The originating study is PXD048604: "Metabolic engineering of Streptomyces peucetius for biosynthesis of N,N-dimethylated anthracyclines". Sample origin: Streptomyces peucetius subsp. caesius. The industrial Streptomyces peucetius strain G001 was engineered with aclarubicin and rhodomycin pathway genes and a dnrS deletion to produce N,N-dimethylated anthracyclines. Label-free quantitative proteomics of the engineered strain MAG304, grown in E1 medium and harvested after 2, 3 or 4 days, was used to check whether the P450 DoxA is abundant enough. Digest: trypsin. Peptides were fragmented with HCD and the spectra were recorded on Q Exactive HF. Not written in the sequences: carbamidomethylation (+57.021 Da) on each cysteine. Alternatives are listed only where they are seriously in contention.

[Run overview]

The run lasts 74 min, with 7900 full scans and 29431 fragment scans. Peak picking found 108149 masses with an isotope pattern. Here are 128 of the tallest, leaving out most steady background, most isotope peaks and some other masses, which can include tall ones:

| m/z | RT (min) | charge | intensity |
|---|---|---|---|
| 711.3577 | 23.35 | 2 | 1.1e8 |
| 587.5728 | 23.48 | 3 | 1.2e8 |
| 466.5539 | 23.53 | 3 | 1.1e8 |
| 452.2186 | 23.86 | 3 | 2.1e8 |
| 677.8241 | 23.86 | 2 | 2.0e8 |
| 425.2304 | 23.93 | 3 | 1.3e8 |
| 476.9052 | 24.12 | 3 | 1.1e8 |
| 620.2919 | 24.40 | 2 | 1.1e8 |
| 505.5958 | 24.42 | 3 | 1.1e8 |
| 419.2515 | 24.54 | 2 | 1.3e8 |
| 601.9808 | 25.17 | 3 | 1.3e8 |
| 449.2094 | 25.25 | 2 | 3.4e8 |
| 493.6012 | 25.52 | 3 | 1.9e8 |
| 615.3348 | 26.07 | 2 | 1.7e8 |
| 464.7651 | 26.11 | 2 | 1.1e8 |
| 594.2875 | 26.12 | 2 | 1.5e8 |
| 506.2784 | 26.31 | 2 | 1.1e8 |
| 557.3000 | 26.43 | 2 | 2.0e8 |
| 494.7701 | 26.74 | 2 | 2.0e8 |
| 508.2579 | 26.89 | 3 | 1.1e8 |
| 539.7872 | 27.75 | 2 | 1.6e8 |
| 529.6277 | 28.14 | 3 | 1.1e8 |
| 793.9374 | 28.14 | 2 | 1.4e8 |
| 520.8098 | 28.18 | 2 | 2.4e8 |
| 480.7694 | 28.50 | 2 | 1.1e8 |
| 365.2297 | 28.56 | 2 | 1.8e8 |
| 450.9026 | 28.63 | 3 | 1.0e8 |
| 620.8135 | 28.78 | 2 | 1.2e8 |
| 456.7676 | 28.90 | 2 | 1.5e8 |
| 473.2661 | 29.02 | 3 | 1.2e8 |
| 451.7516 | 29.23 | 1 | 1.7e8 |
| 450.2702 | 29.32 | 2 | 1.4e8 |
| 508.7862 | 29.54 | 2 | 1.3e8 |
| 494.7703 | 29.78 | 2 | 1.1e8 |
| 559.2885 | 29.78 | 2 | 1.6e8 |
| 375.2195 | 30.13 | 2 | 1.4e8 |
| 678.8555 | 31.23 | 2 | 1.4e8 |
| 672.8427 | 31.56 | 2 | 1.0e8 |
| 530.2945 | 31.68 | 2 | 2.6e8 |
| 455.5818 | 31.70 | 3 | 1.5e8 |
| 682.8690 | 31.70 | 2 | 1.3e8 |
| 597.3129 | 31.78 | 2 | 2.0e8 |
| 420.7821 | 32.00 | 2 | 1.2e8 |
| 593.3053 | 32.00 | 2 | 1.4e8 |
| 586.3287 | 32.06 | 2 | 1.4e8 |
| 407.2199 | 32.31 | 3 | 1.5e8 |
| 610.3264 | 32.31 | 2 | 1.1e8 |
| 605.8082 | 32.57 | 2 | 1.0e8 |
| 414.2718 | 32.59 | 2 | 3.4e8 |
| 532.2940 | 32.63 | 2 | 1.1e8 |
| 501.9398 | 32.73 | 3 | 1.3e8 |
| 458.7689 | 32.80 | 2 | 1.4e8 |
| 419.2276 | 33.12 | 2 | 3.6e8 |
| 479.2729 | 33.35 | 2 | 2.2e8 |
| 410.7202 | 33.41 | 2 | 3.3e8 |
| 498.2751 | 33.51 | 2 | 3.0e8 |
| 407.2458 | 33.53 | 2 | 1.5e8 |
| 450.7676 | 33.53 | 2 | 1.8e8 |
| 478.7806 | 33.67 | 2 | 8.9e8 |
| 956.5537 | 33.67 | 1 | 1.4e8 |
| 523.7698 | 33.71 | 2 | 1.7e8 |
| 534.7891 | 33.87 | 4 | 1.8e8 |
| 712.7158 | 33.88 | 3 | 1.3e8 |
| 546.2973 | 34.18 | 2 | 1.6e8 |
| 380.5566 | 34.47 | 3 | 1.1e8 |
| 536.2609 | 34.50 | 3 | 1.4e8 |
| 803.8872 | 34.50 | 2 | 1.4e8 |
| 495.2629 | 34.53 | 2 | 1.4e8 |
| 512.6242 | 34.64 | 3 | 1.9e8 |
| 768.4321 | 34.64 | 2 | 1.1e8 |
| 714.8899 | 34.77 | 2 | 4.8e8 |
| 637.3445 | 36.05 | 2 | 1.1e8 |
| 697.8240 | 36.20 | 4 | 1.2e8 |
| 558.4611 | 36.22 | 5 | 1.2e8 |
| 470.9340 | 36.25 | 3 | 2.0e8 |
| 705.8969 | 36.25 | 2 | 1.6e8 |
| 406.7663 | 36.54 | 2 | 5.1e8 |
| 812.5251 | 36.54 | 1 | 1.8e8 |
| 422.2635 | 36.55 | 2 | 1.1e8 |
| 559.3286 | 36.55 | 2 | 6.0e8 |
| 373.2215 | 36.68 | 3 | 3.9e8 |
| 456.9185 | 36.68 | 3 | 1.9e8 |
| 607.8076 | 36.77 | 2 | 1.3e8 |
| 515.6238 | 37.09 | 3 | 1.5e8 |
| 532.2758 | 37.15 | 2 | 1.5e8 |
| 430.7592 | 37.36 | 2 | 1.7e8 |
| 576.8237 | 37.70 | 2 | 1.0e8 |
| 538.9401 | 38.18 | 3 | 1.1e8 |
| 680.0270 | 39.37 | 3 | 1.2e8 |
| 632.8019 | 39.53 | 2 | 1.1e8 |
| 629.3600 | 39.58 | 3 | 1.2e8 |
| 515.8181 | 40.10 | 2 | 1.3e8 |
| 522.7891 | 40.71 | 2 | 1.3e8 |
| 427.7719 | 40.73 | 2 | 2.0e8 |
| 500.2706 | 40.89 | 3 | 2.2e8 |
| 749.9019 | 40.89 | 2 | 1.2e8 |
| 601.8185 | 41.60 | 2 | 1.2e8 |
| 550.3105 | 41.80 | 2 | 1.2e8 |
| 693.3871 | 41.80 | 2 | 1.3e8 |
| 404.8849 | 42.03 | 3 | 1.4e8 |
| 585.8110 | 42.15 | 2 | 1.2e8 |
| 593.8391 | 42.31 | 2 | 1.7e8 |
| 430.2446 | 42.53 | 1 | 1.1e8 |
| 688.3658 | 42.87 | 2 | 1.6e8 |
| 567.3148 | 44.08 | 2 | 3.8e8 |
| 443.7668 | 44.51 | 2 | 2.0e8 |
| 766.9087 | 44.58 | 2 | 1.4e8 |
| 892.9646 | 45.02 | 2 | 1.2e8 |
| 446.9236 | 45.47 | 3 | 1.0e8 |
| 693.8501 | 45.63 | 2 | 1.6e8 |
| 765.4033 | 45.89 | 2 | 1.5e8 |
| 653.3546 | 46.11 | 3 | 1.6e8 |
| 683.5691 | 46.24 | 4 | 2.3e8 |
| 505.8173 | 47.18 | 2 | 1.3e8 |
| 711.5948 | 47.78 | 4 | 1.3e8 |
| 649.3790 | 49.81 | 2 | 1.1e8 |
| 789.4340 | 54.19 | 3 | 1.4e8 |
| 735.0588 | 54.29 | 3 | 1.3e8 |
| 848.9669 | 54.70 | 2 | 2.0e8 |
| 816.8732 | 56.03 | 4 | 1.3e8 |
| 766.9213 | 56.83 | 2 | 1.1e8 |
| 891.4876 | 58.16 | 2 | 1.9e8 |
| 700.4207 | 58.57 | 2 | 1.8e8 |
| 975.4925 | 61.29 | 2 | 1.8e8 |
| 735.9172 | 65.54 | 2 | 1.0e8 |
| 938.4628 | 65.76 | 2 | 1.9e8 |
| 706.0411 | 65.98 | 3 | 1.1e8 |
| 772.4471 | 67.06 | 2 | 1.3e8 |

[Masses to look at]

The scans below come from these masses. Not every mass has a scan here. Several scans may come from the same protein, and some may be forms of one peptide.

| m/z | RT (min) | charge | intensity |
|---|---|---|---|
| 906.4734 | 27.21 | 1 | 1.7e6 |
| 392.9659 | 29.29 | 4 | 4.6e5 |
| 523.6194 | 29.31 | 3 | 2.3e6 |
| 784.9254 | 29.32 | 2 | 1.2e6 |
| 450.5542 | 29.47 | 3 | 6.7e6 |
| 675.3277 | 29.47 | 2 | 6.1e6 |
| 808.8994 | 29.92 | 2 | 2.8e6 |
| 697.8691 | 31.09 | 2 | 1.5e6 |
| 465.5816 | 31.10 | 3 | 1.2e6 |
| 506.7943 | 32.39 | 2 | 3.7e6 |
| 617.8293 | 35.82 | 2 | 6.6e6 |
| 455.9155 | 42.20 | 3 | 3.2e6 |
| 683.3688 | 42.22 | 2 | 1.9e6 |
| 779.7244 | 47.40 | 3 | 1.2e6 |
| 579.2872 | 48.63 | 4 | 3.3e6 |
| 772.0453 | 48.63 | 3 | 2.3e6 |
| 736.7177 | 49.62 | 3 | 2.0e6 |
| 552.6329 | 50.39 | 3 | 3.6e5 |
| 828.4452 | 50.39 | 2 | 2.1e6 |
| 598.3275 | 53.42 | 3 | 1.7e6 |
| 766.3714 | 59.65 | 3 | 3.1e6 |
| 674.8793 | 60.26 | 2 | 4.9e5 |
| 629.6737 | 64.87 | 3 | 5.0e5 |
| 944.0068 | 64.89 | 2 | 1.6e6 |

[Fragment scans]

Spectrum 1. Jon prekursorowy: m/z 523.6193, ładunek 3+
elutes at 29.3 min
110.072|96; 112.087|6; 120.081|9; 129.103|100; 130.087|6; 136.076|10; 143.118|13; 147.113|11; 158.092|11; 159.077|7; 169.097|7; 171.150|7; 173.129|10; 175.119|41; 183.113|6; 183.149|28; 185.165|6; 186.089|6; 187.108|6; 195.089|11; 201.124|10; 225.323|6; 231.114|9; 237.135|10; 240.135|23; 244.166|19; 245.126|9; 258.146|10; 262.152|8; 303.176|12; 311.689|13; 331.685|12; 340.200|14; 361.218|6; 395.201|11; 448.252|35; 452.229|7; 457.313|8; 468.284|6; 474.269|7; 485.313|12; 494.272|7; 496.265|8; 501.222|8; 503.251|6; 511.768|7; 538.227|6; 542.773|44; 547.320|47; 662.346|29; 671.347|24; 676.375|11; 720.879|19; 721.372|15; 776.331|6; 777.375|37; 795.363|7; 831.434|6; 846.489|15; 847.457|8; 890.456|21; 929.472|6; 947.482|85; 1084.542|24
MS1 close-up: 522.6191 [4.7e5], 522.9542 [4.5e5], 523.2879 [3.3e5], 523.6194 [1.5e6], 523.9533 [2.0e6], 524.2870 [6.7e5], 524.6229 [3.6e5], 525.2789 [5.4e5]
Peak labels: 175.119 is y1; 262.152 is y2; 361.218 is y3; 448.252 is y4; 547.320 is y5; 662.346 is y6; 777.375 is y7; 890.456 is y8; 947.482 is y9; 1084.542 is y10; 542.773 is y10^2+; 671.347 is y13^2+; 720.879 is y14^2+; 485.313 is b5; 311.689 is b6^2+; 340.200 is b7^2+; 511.768 is b10^2+; 158.092 is y1-NH3; 245.126 is y2-NH3; 929.472 is y9-H2O; 468.284 is b5-NH3; 303.176 is b6-NH3^2+; 331.685 is b7-NH3^2+; 503.251 is b10-NH3^2+; 457.313 is a5; 159.077 is int SA; 169.097 is int VS-H2O; 187.108 is int VS; 195.089 is int HG; 237.135 is int VH; 240.135 is int VSA-H2O; 258.146 is int VSA; 395.201 is int SAVH; 110.072 is Imm-H; 112.087 is Imm-R-NH3
ID: KVSAVHGLDDVSVSR
Confidence: 99%

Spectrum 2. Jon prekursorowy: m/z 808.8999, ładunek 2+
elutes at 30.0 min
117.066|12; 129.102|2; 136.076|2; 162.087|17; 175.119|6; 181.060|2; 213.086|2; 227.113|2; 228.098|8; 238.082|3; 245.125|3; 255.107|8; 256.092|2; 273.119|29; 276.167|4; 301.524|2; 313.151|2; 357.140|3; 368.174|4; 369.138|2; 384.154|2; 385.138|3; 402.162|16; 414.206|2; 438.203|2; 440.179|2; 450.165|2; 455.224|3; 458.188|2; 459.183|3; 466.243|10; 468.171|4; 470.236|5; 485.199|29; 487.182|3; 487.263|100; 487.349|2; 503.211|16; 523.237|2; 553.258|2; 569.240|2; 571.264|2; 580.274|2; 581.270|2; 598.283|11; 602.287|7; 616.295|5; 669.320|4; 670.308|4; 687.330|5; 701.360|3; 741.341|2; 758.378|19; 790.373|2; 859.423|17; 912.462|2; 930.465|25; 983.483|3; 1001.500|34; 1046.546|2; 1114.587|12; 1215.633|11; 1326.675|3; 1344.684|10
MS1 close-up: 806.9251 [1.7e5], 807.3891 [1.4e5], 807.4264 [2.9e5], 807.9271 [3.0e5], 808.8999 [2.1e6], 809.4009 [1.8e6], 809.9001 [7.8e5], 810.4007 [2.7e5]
Peak labels: nothing assigned
ID: no reliable match

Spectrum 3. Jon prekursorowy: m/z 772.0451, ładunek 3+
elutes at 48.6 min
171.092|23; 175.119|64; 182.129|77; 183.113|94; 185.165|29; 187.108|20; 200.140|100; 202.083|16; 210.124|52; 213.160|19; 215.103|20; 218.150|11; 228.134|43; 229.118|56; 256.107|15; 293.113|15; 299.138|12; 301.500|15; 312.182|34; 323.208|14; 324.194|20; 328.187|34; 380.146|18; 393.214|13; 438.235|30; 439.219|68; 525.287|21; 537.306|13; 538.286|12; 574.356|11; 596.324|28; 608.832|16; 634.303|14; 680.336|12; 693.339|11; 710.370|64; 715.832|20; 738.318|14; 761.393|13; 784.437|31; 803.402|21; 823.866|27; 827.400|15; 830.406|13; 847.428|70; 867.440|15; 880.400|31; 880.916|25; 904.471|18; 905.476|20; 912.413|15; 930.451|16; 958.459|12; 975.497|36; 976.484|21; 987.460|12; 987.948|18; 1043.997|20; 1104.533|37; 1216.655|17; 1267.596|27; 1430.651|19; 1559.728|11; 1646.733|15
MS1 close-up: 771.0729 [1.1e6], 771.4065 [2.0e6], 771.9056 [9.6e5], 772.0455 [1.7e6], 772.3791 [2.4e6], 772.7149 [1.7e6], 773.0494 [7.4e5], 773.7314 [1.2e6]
Peak labels: 175.119 is y1; 312.182 is y2; 525.287 is y4; 596.324 is y5; 710.370 is y6; 847.428 is y7; 975.497 is y8; 1104.533 is y9; 1267.596 is y10; 634.303 is y10^2+; 1430.651 is y11; 715.832 is y11^2+; 1559.728 is y12; 1646.733 is y13; 823.866 is y13^2+; 880.400 is y14^2+; 987.460 is y16^2+; 1043.997 is y17^2+; 228.134 is b2; 693.339 is y6-NH3; 830.406 is y7-NH3; 958.459 is y8-NH3; 210.124 is b2-H2O; 323.208 is b3-H2O; 324.194 is b3-NH3; 438.235 is b4-H2O; 439.219 is b4-NH3; 537.306 is b5-H2O; 538.286 is b5-NH3; 867.440 is b8-NH3; 200.140 is a2; 185.165 is int VI-CO; 187.108 is int DV-CO; 213.160 is int VI; 215.103 is int DV; 229.118 is int ID; 293.113 is int EY; 328.187 is int VID; 380.146 is int SEY
ID: QVIDVLSEYYEQHNANVHR
Confidence: 99%

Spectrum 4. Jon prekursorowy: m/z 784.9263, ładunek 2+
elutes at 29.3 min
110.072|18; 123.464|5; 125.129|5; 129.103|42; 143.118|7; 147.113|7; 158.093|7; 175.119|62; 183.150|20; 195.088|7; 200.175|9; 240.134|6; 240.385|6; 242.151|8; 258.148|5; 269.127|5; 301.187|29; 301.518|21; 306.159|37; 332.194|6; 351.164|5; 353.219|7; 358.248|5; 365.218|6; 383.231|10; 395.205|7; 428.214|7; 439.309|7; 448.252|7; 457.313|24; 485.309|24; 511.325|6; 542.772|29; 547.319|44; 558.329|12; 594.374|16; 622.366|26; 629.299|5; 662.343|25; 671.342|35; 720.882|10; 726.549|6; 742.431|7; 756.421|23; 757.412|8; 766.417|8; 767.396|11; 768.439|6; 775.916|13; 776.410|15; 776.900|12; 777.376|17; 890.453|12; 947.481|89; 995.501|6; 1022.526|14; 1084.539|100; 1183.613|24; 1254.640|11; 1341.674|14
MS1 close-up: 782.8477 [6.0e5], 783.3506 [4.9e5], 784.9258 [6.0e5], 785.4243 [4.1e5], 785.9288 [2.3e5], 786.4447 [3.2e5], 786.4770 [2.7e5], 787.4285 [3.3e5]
The same neutral mass as scan 1, in a different charge state and at about the same time. Shared peaks include that scan's y6, y7, y8, y9, y10, y10^2+, y13^2+ and y14^2+.
Peak labels: 175.119 is y1; 448.252 is y4; 547.319 is y5; 662.343 is y6; 777.376 is y7; 890.453 is y8; 947.481 is y9; 1084.539 is y10; 542.772 is y10^2+; 1183.613 is y11; 1254.640 is y12; 1341.674 is y13; 671.342 is y13^2+; 720.882 is y14^2+; 485.309 is b5; 622.366 is b6; 1022.526 is b10; 158.093 is y1-NH3; 200.175 is a2; 457.313 is a5; 594.374 is a6; 775.916 is p-H2O^2+; 776.410 is p-NH3^2+; 195.088 is int HG; 395.205 is int SAVH; 110.072 is Imm-H
ID: KVSAVHGLDDVSVSR
Confidence: 99%

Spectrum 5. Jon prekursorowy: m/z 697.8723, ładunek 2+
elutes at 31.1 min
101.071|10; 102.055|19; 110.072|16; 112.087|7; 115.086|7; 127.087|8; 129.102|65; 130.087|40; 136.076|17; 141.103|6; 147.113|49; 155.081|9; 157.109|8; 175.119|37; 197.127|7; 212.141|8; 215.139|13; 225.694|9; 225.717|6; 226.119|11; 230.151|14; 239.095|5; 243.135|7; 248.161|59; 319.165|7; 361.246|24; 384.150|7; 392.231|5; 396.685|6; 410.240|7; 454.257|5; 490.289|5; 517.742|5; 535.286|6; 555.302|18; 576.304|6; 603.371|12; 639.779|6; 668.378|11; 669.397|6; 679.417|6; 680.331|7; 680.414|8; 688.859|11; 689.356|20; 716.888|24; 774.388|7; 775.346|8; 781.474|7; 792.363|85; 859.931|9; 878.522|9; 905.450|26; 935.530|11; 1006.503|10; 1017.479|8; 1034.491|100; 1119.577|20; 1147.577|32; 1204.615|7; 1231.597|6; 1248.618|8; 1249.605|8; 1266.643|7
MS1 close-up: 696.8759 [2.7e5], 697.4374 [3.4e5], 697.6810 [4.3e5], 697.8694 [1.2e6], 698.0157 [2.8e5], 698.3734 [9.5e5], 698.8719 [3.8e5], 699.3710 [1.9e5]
Peak labels: 147.113 is y1; 248.161 is y2; 361.246 is y3; 490.289 is y4; 603.371 is y5; 792.363 is b7; 396.685 is b7^2+; 905.450 is b8; 1034.491 is b9; 1147.577 is b10; 1248.618 is b11; 129.102 is y1-H2O; 130.087 is y1-NH3; 230.151 is y2-H2O; 1231.597 is b11-NH3; 1119.577 is a10; 688.859 is p-H2O^2+; 689.356 is p-NH3^2+; 197.127 is int LT-H2O; 215.139 is int LT; 243.135 is int IE; 101.071 is Imm-Q; 102.055 is Imm-E; 112.087 is Imm-R-NH3
ID: RFQGSTDIELTK
Confidence: 90%

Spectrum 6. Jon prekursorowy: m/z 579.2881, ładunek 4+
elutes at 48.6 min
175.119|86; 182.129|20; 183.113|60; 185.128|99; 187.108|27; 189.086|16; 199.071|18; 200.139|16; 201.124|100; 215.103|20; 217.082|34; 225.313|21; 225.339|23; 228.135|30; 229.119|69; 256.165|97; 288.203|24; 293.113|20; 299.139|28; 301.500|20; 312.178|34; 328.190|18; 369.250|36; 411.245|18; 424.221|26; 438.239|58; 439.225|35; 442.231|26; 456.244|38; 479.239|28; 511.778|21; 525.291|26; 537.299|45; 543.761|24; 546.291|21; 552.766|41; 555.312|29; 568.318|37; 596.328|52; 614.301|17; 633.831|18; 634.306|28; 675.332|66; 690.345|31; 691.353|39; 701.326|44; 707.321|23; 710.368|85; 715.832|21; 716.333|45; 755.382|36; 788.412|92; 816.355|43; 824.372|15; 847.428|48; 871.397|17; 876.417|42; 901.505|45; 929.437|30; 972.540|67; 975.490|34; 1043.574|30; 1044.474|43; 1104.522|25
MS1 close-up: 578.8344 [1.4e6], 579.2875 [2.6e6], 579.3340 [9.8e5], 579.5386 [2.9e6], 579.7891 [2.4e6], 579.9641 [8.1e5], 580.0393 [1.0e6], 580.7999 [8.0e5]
The same neutral mass as scan 3, in a different charge state and at about the same time. Shared peaks include that scan's y4, y5, y6, y7, y8, y9, y10^2+ and y11^2+.
Peak labels: 175.119 is y1; 312.178 is y2; 411.245 is y3; 525.291 is y4; 596.328 is y5; 710.368 is y6; 847.428 is y7; 424.221 is y7^2+; 975.490 is y8; 1104.522 is y9; 552.766 is y9^2+; 634.306 is y10^2+; 715.832 is y11^2+; 228.135 is b2; 456.244 is b4; 555.312 is b5; 543.761 is y9-H2O^2+; 707.321 is y11-NH3^2+; 871.397 is y14-H2O^2+; 438.239 is b4-H2O; 439.225 is b4-NH3; 537.299 is b5-H2O; 200.139 is a2
ID: QVIDVLSEYYEQHNANVHR
Confidence: 99%
Looks chimeric with: IAALIEEELR (2+), giving 185.128 is b2; 256.165 is b3; 288.203 is y2; 369.250 is b4; 546.291 is y4; 675.332 is y5; 788.412 is y6; 901.505 is y7; 972.540 is y8; 1043.574 is y9

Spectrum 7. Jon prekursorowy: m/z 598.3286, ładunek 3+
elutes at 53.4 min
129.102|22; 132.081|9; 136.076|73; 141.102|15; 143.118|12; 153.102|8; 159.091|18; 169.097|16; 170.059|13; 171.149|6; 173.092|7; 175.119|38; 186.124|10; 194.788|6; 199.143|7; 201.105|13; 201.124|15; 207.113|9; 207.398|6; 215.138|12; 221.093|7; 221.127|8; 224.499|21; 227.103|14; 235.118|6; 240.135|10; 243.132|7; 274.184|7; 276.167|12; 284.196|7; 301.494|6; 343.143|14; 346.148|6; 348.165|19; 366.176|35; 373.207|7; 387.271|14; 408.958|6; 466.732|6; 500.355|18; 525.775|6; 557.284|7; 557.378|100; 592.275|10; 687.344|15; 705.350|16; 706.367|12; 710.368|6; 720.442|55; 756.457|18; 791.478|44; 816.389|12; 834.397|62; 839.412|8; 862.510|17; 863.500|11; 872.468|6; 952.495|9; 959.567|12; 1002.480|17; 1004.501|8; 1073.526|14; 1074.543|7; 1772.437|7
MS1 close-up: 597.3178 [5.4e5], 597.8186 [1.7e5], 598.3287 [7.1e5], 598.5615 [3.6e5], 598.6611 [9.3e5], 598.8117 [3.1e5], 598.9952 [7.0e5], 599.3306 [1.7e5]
Peak labels: 175.119 is y1; 274.184 is y2; 387.271 is y3; 500.355 is y4; 557.378 is y5; 720.442 is y6; 791.478 is y7; 862.510 is y8; 959.567 is y9; 366.176 is b3; 592.275 is b5; 705.350 is b6; 834.397 is b7; 1002.480 is b9; 1073.526 is b10; 348.165 is b3-H2O; 687.344 is b6-H2O; 816.389 is b7-H2O; 201.124 is a2; 141.102 is int PA-CO; 169.097 is int PA; 215.138 is int EL-CO; 221.093 is int YG; 227.103 is int PE; 235.118 is int HP; 240.135 is int PAA; 243.132 is int EL; 284.196 is int GLL; 136.076 is Imm-Y
ID: EVHPELEPAAYGLLVR
Confidence: 99%

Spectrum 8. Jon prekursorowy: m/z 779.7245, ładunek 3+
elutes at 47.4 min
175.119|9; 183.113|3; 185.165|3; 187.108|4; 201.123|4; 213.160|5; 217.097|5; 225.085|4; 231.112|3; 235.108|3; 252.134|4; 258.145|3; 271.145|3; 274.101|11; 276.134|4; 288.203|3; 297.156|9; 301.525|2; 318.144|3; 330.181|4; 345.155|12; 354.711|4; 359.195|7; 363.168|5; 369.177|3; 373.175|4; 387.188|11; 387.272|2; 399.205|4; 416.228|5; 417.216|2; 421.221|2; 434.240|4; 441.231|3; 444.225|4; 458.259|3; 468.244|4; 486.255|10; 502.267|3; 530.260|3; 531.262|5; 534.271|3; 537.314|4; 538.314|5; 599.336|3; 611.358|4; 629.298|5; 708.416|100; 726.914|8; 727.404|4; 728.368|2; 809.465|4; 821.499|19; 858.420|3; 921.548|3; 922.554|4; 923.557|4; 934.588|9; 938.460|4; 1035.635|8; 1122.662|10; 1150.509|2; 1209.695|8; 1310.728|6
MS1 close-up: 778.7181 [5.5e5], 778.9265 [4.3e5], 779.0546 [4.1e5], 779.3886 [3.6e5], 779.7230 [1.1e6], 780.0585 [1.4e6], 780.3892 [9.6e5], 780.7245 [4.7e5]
Peak labels: 175.119 is y1; 288.203 is y2; 387.272 is y3; 611.358 is y5; 708.416 is y6; 354.711 is y6^2+; 821.499 is y7; 934.588 is y8; 1035.635 is y9; 1122.662 is y10; 1209.695 is y11; 938.460 is y18^2+; 276.134 is b3; 363.168 is b4; 345.155 is b4-H2O; 444.225 is b5-H2O; 185.165 is int VL-CO; 187.108 is int SV; 213.160 is int VL; 217.097 is int FS-H2O; 235.108 is int FS; 421.221 is int PSHV
ID: AGFSVSSGSSCTSSTLIPSHVLR
Confidence: 99%

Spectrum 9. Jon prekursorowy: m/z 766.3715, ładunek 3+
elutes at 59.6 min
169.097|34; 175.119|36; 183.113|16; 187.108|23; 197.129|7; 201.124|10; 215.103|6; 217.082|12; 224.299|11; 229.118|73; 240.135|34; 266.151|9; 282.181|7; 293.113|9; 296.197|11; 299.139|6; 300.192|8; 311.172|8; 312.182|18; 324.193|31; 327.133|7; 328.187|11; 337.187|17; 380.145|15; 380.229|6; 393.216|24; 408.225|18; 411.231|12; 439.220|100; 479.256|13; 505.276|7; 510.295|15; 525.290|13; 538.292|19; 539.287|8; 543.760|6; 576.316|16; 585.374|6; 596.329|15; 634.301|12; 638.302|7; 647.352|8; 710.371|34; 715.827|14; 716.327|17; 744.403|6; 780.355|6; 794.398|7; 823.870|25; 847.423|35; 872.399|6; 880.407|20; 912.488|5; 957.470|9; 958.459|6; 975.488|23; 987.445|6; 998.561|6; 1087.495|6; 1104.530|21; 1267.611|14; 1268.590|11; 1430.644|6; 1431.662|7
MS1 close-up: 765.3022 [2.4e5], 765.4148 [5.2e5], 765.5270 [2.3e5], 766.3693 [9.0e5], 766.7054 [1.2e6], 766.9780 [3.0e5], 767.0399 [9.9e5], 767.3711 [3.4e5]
Relative to scan 3, the neutral mass is about 17.02 Da lighter. Recurring here: that scan's y7, y8, y9, y10^2+, y11, y11^2+, y13^2+ and y14^2+.
Peak labels: 175.119 is y1; 312.182 is y2; 525.290 is y4; 596.329 is y5; 710.371 is y6; 847.423 is y7; 975.488 is y8; 1104.530 is y9; 634.301 is y10^2+; 1430.644 is y11; 715.827 is y11^2+; 780.355 is y12^2+; 823.870 is y13^2+; 880.407 is y14^2+; 324.193 is b3; 439.220 is b4; 538.292 is b5; 958.459 is y8-NH3; 1087.495 is y9-NH3; 543.760 is y9-H2O^2+; 183.113 is a2; 296.197 is a3; 510.295 is a5; 187.108 is int DV-CO; 201.124 is int LS; 215.103 is int DV; 217.082 is int SE; 229.118 is int ID; 282.181 is int VLS-H2O; 293.113 is int EY; 299.139 is int YY-CO; 300.192 is int VLS; 327.133 is int YY; 328.187 is int VID; 380.145 is int SEY; 716.327 is y11^2+ 13C
ID: [-17.0265]-QVIDVLSEYYEQHNANVHR
Confidence: 99%

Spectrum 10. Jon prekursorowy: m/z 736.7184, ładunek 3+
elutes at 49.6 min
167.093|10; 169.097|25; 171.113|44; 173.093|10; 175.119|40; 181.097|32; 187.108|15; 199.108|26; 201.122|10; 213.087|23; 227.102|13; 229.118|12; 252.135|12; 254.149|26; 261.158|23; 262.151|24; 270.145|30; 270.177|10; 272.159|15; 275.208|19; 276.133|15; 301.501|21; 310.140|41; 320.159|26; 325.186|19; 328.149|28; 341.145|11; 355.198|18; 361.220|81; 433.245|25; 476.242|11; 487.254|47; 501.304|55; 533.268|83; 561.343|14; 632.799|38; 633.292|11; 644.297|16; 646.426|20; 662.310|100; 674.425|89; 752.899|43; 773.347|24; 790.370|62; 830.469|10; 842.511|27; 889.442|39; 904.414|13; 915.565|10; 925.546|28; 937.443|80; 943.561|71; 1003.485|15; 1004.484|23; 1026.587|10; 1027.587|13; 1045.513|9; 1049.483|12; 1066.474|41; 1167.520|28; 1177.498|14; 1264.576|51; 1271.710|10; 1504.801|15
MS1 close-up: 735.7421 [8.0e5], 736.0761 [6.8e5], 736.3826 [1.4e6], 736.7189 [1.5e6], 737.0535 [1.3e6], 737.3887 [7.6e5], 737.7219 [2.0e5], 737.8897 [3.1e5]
Peak labels: 175.119 is y1; 262.151 is y2; 361.220 is y3; 476.242 is y4; 533.268 is y5; 662.310 is y6; 790.370 is y7; 937.443 is y8; 1066.474 is y9; 1167.520 is y10; 1264.576 is y11; 632.799 is y11^2+; 561.343 is b5; 674.425 is b6; 842.511 is b8; 943.561 is b9; 644.297 is y6-H2O; 773.347 is y7-NH3; 925.546 is b9-H2O; 646.426 is a6; 915.565 is a9; 169.097 is int PA; 171.113 is int LG; 173.093 is int AT; 181.097 is int TP-H2O; 187.108 is int VS; 199.108 is int TP; 252.135 is int PAT-H2O; 270.145 is int PAT; 276.133 is int FQ; 310.140 is int PTE-H2O; 320.159 is int GVY; 328.149 is int PTE; 433.245 is int LGVY
ID: KLGVYLPATPTEFQEGDVSR as its M+1 isotope
Confidence: 99%

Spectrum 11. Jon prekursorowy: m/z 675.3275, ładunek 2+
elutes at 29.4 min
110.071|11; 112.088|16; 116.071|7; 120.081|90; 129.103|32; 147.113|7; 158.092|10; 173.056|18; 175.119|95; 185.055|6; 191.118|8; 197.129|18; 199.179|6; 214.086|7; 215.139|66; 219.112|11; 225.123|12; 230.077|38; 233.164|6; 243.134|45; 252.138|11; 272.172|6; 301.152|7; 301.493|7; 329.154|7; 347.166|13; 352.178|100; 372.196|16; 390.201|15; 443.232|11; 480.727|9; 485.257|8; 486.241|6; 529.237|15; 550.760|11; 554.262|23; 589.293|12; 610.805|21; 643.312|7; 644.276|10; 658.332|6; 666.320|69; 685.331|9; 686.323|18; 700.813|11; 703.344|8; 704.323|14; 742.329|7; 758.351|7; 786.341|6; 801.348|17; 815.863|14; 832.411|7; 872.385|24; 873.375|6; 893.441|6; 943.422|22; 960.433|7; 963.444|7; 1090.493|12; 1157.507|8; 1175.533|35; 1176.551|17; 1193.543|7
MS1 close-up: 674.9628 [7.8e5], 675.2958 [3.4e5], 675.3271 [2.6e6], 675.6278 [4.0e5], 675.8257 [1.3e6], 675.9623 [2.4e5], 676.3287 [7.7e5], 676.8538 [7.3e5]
Peak labels: 175.119 is y1; 347.166 is y3; 703.344 is y6; 352.178 is y6^2+; 480.727 is y9^2+; 554.262 is y10^2+; 610.805 is y11^2+; 243.134 is b2; 390.201 is b3; 1175.533 is b11; 158.092 is y1-NH3; 329.154 is y3-H2O; 485.257 is y4-H2O; 486.241 is y4-NH3; 685.331 is y6-H2O; 686.323 is y6-NH3; 801.348 is y7-NH3; 872.385 is y8-NH3; 943.422 is y9-NH3; 1090.493 is y10-NH3; 225.123 is b2-H2O; 372.196 is b3-H2O; 443.232 is b4-H2O; 215.139 is a2; 666.320 is p-H2O^2+; 173.056 is int GD; 191.118 is int FA-CO; 219.112 is int FA; 112.088 is Imm-R-NH3; 120.081 is Imm-F
ID: ELFAADAERGDR
Confidence: 95%

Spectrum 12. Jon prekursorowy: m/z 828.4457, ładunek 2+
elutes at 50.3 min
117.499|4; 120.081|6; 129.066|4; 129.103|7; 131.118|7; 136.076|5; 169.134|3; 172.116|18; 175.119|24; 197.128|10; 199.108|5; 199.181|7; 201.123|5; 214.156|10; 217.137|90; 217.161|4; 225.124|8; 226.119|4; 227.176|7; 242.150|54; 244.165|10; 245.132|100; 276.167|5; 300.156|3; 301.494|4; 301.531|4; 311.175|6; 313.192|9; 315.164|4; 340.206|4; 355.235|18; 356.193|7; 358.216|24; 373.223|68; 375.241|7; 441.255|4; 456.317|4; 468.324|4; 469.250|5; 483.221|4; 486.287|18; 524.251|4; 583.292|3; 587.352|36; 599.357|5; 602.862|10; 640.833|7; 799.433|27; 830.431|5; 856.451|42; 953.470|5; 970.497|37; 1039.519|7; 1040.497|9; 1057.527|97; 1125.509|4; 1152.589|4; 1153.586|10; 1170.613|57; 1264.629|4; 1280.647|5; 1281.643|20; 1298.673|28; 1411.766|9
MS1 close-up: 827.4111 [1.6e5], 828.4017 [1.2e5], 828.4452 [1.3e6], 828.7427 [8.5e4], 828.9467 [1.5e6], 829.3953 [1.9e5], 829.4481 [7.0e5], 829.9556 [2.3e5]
Peak labels: 175.119 is y1; 276.167 is y2; 373.223 is y3; 587.352 is y5; 799.433 is y7; 856.451 is y8; 970.497 is y9; 1057.527 is y10; 1170.613 is y11; 1298.673 is y12; 1411.766 is y13; 245.132 is b2; 358.216 is b3; 599.357 is b5; 356.193 is y3-NH3; 953.470 is y9-NH3; 1039.519 is y10-H2O; 1040.497 is y10-NH3; 1153.586 is y11-NH3; 1281.643 is y12-NH3; 640.833 is y12-H2O^2+; 340.206 is b3-H2O; 469.250 is b4-NH3; 217.137 is a2; 199.108 is int PT; 199.181 is int LI-CO; 201.123 is int LS; 214.156 is int IQ-CO; 227.176 is int LI; 242.150 is int IQ; 315.164 is int LSN; 355.235 is int LIQ
ID: MLIQLSNGPDTLPTR
Confidence: 99%

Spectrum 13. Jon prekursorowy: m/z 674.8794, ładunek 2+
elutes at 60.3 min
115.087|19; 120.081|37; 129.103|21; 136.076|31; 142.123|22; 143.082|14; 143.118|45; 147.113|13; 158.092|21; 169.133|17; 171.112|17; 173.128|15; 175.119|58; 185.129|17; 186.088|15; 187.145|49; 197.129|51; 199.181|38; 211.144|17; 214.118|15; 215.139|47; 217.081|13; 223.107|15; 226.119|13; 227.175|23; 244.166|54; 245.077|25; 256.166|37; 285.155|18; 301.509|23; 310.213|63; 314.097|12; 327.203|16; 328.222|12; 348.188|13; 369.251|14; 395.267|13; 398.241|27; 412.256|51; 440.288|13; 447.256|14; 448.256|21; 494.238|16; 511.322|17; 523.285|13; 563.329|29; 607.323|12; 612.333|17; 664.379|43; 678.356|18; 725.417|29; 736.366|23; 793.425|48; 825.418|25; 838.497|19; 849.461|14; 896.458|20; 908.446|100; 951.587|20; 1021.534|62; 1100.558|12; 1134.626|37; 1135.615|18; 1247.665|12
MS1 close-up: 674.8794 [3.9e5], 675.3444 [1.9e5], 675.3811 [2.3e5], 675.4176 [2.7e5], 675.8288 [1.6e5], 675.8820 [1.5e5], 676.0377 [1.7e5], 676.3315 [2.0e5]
Peak labels: 175.119 is y1; 563.329 is y5; 664.379 is y6; 793.425 is y7; 908.446 is y8; 1021.534 is y9; 1134.626 is y10; 215.139 is b2; 328.222 is b3; 158.092 is y1-NH3; 197.129 is b2-H2O; 310.213 is b3-H2O; 187.145 is a2; 120.081 is Imm-F
ID: LTLLDETGIAFR
Confidence: 99%

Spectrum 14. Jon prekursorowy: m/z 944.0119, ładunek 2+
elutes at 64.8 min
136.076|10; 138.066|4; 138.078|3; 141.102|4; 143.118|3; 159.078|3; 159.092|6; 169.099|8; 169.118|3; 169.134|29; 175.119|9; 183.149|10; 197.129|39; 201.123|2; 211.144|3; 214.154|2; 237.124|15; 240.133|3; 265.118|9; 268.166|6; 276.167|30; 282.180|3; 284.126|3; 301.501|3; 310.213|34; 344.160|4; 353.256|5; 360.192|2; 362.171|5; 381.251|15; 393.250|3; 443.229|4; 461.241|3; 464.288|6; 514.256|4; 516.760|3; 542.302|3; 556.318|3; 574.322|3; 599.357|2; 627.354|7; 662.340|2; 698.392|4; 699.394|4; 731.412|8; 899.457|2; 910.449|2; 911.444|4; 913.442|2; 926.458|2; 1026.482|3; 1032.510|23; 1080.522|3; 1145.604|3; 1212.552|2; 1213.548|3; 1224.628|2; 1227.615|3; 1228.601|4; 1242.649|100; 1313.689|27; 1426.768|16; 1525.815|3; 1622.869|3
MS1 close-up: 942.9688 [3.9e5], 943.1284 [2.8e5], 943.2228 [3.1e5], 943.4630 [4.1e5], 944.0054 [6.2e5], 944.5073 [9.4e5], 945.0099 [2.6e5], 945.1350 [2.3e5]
Peak labels: 175.119 is y1; 276.167 is y2; 662.340 is y6; 1032.510 is y9; 516.760 is y9^2+; 1145.604 is y10; 1242.649 is y11; 1313.689 is y12; 1426.768 is y13; 265.118 is b2; 362.171 is b3; 461.241 is b4; 574.322 is b5; 1224.628 is y11-H2O; 344.160 is b3-H2O; 443.229 is b4-H2O; 556.318 is b5-H2O; 627.354 is b6-H2O; 237.124 is a2; 141.102 is int AP-CO; 169.099 is int AP; 169.134 is int PV-CO; 183.149 is int PL-CO; 197.129 is int PV; 211.144 is int PL; 282.180 is int LAP; 310.213 is int PVL; 360.192 is int YPV; 381.251 is int PVLA; 136.076 is Imm-Y; 159.092 is Imm-W
ID: TYPVLAPLPSWGLTDTR
Confidence: 90%

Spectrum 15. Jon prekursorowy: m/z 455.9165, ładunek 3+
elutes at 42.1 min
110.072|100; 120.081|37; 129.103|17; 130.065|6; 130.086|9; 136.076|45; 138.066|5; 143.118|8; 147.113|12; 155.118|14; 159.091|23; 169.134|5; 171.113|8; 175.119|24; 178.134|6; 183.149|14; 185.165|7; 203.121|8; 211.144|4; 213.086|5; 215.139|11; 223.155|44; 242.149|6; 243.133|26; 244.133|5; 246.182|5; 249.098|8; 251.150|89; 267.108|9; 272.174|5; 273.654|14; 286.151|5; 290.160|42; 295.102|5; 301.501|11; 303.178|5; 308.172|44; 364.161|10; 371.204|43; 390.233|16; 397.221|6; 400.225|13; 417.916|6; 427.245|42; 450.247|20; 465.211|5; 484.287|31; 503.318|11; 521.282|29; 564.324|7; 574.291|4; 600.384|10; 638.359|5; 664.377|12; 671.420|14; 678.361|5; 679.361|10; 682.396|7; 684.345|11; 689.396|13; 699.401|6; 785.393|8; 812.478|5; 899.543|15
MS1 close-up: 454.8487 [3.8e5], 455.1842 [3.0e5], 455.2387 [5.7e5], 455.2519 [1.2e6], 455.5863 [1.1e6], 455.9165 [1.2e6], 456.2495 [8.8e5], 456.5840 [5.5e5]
Peak labels: 175.119 is y1; 303.178 is y2; 450.247 is y3; 521.282 is y4; 684.345 is y5; 785.393 is y6; 371.204 is b3; 484.287 is b4; 682.396 is b6; 286.151 is y2-NH3; 120.081 is b2-NH3^2+; 664.377 is b6-H2O; 136.076 is Imm-Y
ID: RVDLPTYAFQR
Confidence: 99%

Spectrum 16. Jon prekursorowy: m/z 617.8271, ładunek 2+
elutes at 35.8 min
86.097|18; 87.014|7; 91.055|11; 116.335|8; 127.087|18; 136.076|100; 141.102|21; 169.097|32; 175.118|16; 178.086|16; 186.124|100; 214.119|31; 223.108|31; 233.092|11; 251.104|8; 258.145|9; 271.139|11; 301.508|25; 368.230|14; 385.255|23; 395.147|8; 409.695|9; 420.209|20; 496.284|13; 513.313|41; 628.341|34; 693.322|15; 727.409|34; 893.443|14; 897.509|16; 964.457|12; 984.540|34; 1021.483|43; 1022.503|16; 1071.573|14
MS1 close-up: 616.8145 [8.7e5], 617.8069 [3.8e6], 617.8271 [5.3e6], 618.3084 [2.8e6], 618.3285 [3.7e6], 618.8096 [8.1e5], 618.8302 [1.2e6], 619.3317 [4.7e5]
Peak labels: 175.118 is y1; 385.255 is y3; 513.313 is y4; 628.341 is y5; 727.409 is y6; 897.509 is y8; 984.540 is y9; 1071.573 is y10; 251.104 is b2; 368.230 is y3-NH3; 496.284 is y4-NH3; 233.092 is b2-H2O; 223.108 is a2; 258.145 is int SGL; 86.097 is Imm-L/I; 136.076 is Imm-Y
ID: YSSGLVDQPLR
Confidence: 99%

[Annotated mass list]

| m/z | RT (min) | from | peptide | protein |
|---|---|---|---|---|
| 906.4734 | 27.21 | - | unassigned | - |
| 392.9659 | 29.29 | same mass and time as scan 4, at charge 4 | KVSAVHGLDDVSVSR | - |
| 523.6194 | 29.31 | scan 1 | KVSAVHGLDDVSVSR | - |
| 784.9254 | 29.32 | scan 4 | KVSAVHGLDDVSVSR | - |
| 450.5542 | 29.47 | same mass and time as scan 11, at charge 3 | ELFAADAERGDR | - |
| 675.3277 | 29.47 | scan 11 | ELFAADAERGDR | - |
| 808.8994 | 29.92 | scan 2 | unassigned | - |
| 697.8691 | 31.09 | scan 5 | RFQGSTDIELTK | - |
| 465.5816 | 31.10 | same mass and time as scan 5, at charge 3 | RFQGSTDIELTK | - |
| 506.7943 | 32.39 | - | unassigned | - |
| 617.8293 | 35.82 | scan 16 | YSSGLVDQPLR | - |
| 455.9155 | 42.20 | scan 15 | RVDLPTYAFQR | - |
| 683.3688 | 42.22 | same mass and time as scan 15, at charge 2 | RVDLPTYAFQR | - |
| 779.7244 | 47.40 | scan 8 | AGFSVSSGSSCTSSTLIPSHVLR | Cysteine desulfurase/sulfurtransferase TusA family protein (A0ABY6I3Z0) |
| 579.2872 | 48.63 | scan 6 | QVIDVLSEYYEQHNANVHR | - |
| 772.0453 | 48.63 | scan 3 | QVIDVLSEYYEQHNANVHR | - |
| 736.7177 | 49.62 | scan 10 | KLGVYLPATPTEFQEGDVSR as its M+1 isotope | - |
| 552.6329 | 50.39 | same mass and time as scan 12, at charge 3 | MLIQLSNGPDTLPTR | - |
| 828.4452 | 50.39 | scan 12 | MLIQLSNGPDTLPTR | - |
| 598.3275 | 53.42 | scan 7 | EVHPELEPAAYGLLVR | - |
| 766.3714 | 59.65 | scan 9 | [-17.0265]-QVIDVLSEYYEQHNANVHR | - |
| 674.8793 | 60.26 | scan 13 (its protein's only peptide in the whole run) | LTLLDETGIAFR | ubiX (rests on one peptide) |
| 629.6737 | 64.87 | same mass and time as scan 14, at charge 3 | TYPVLAPLPSWGLTDTR | - |
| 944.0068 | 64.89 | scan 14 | TYPVLAPLPSWGLTDTR | - |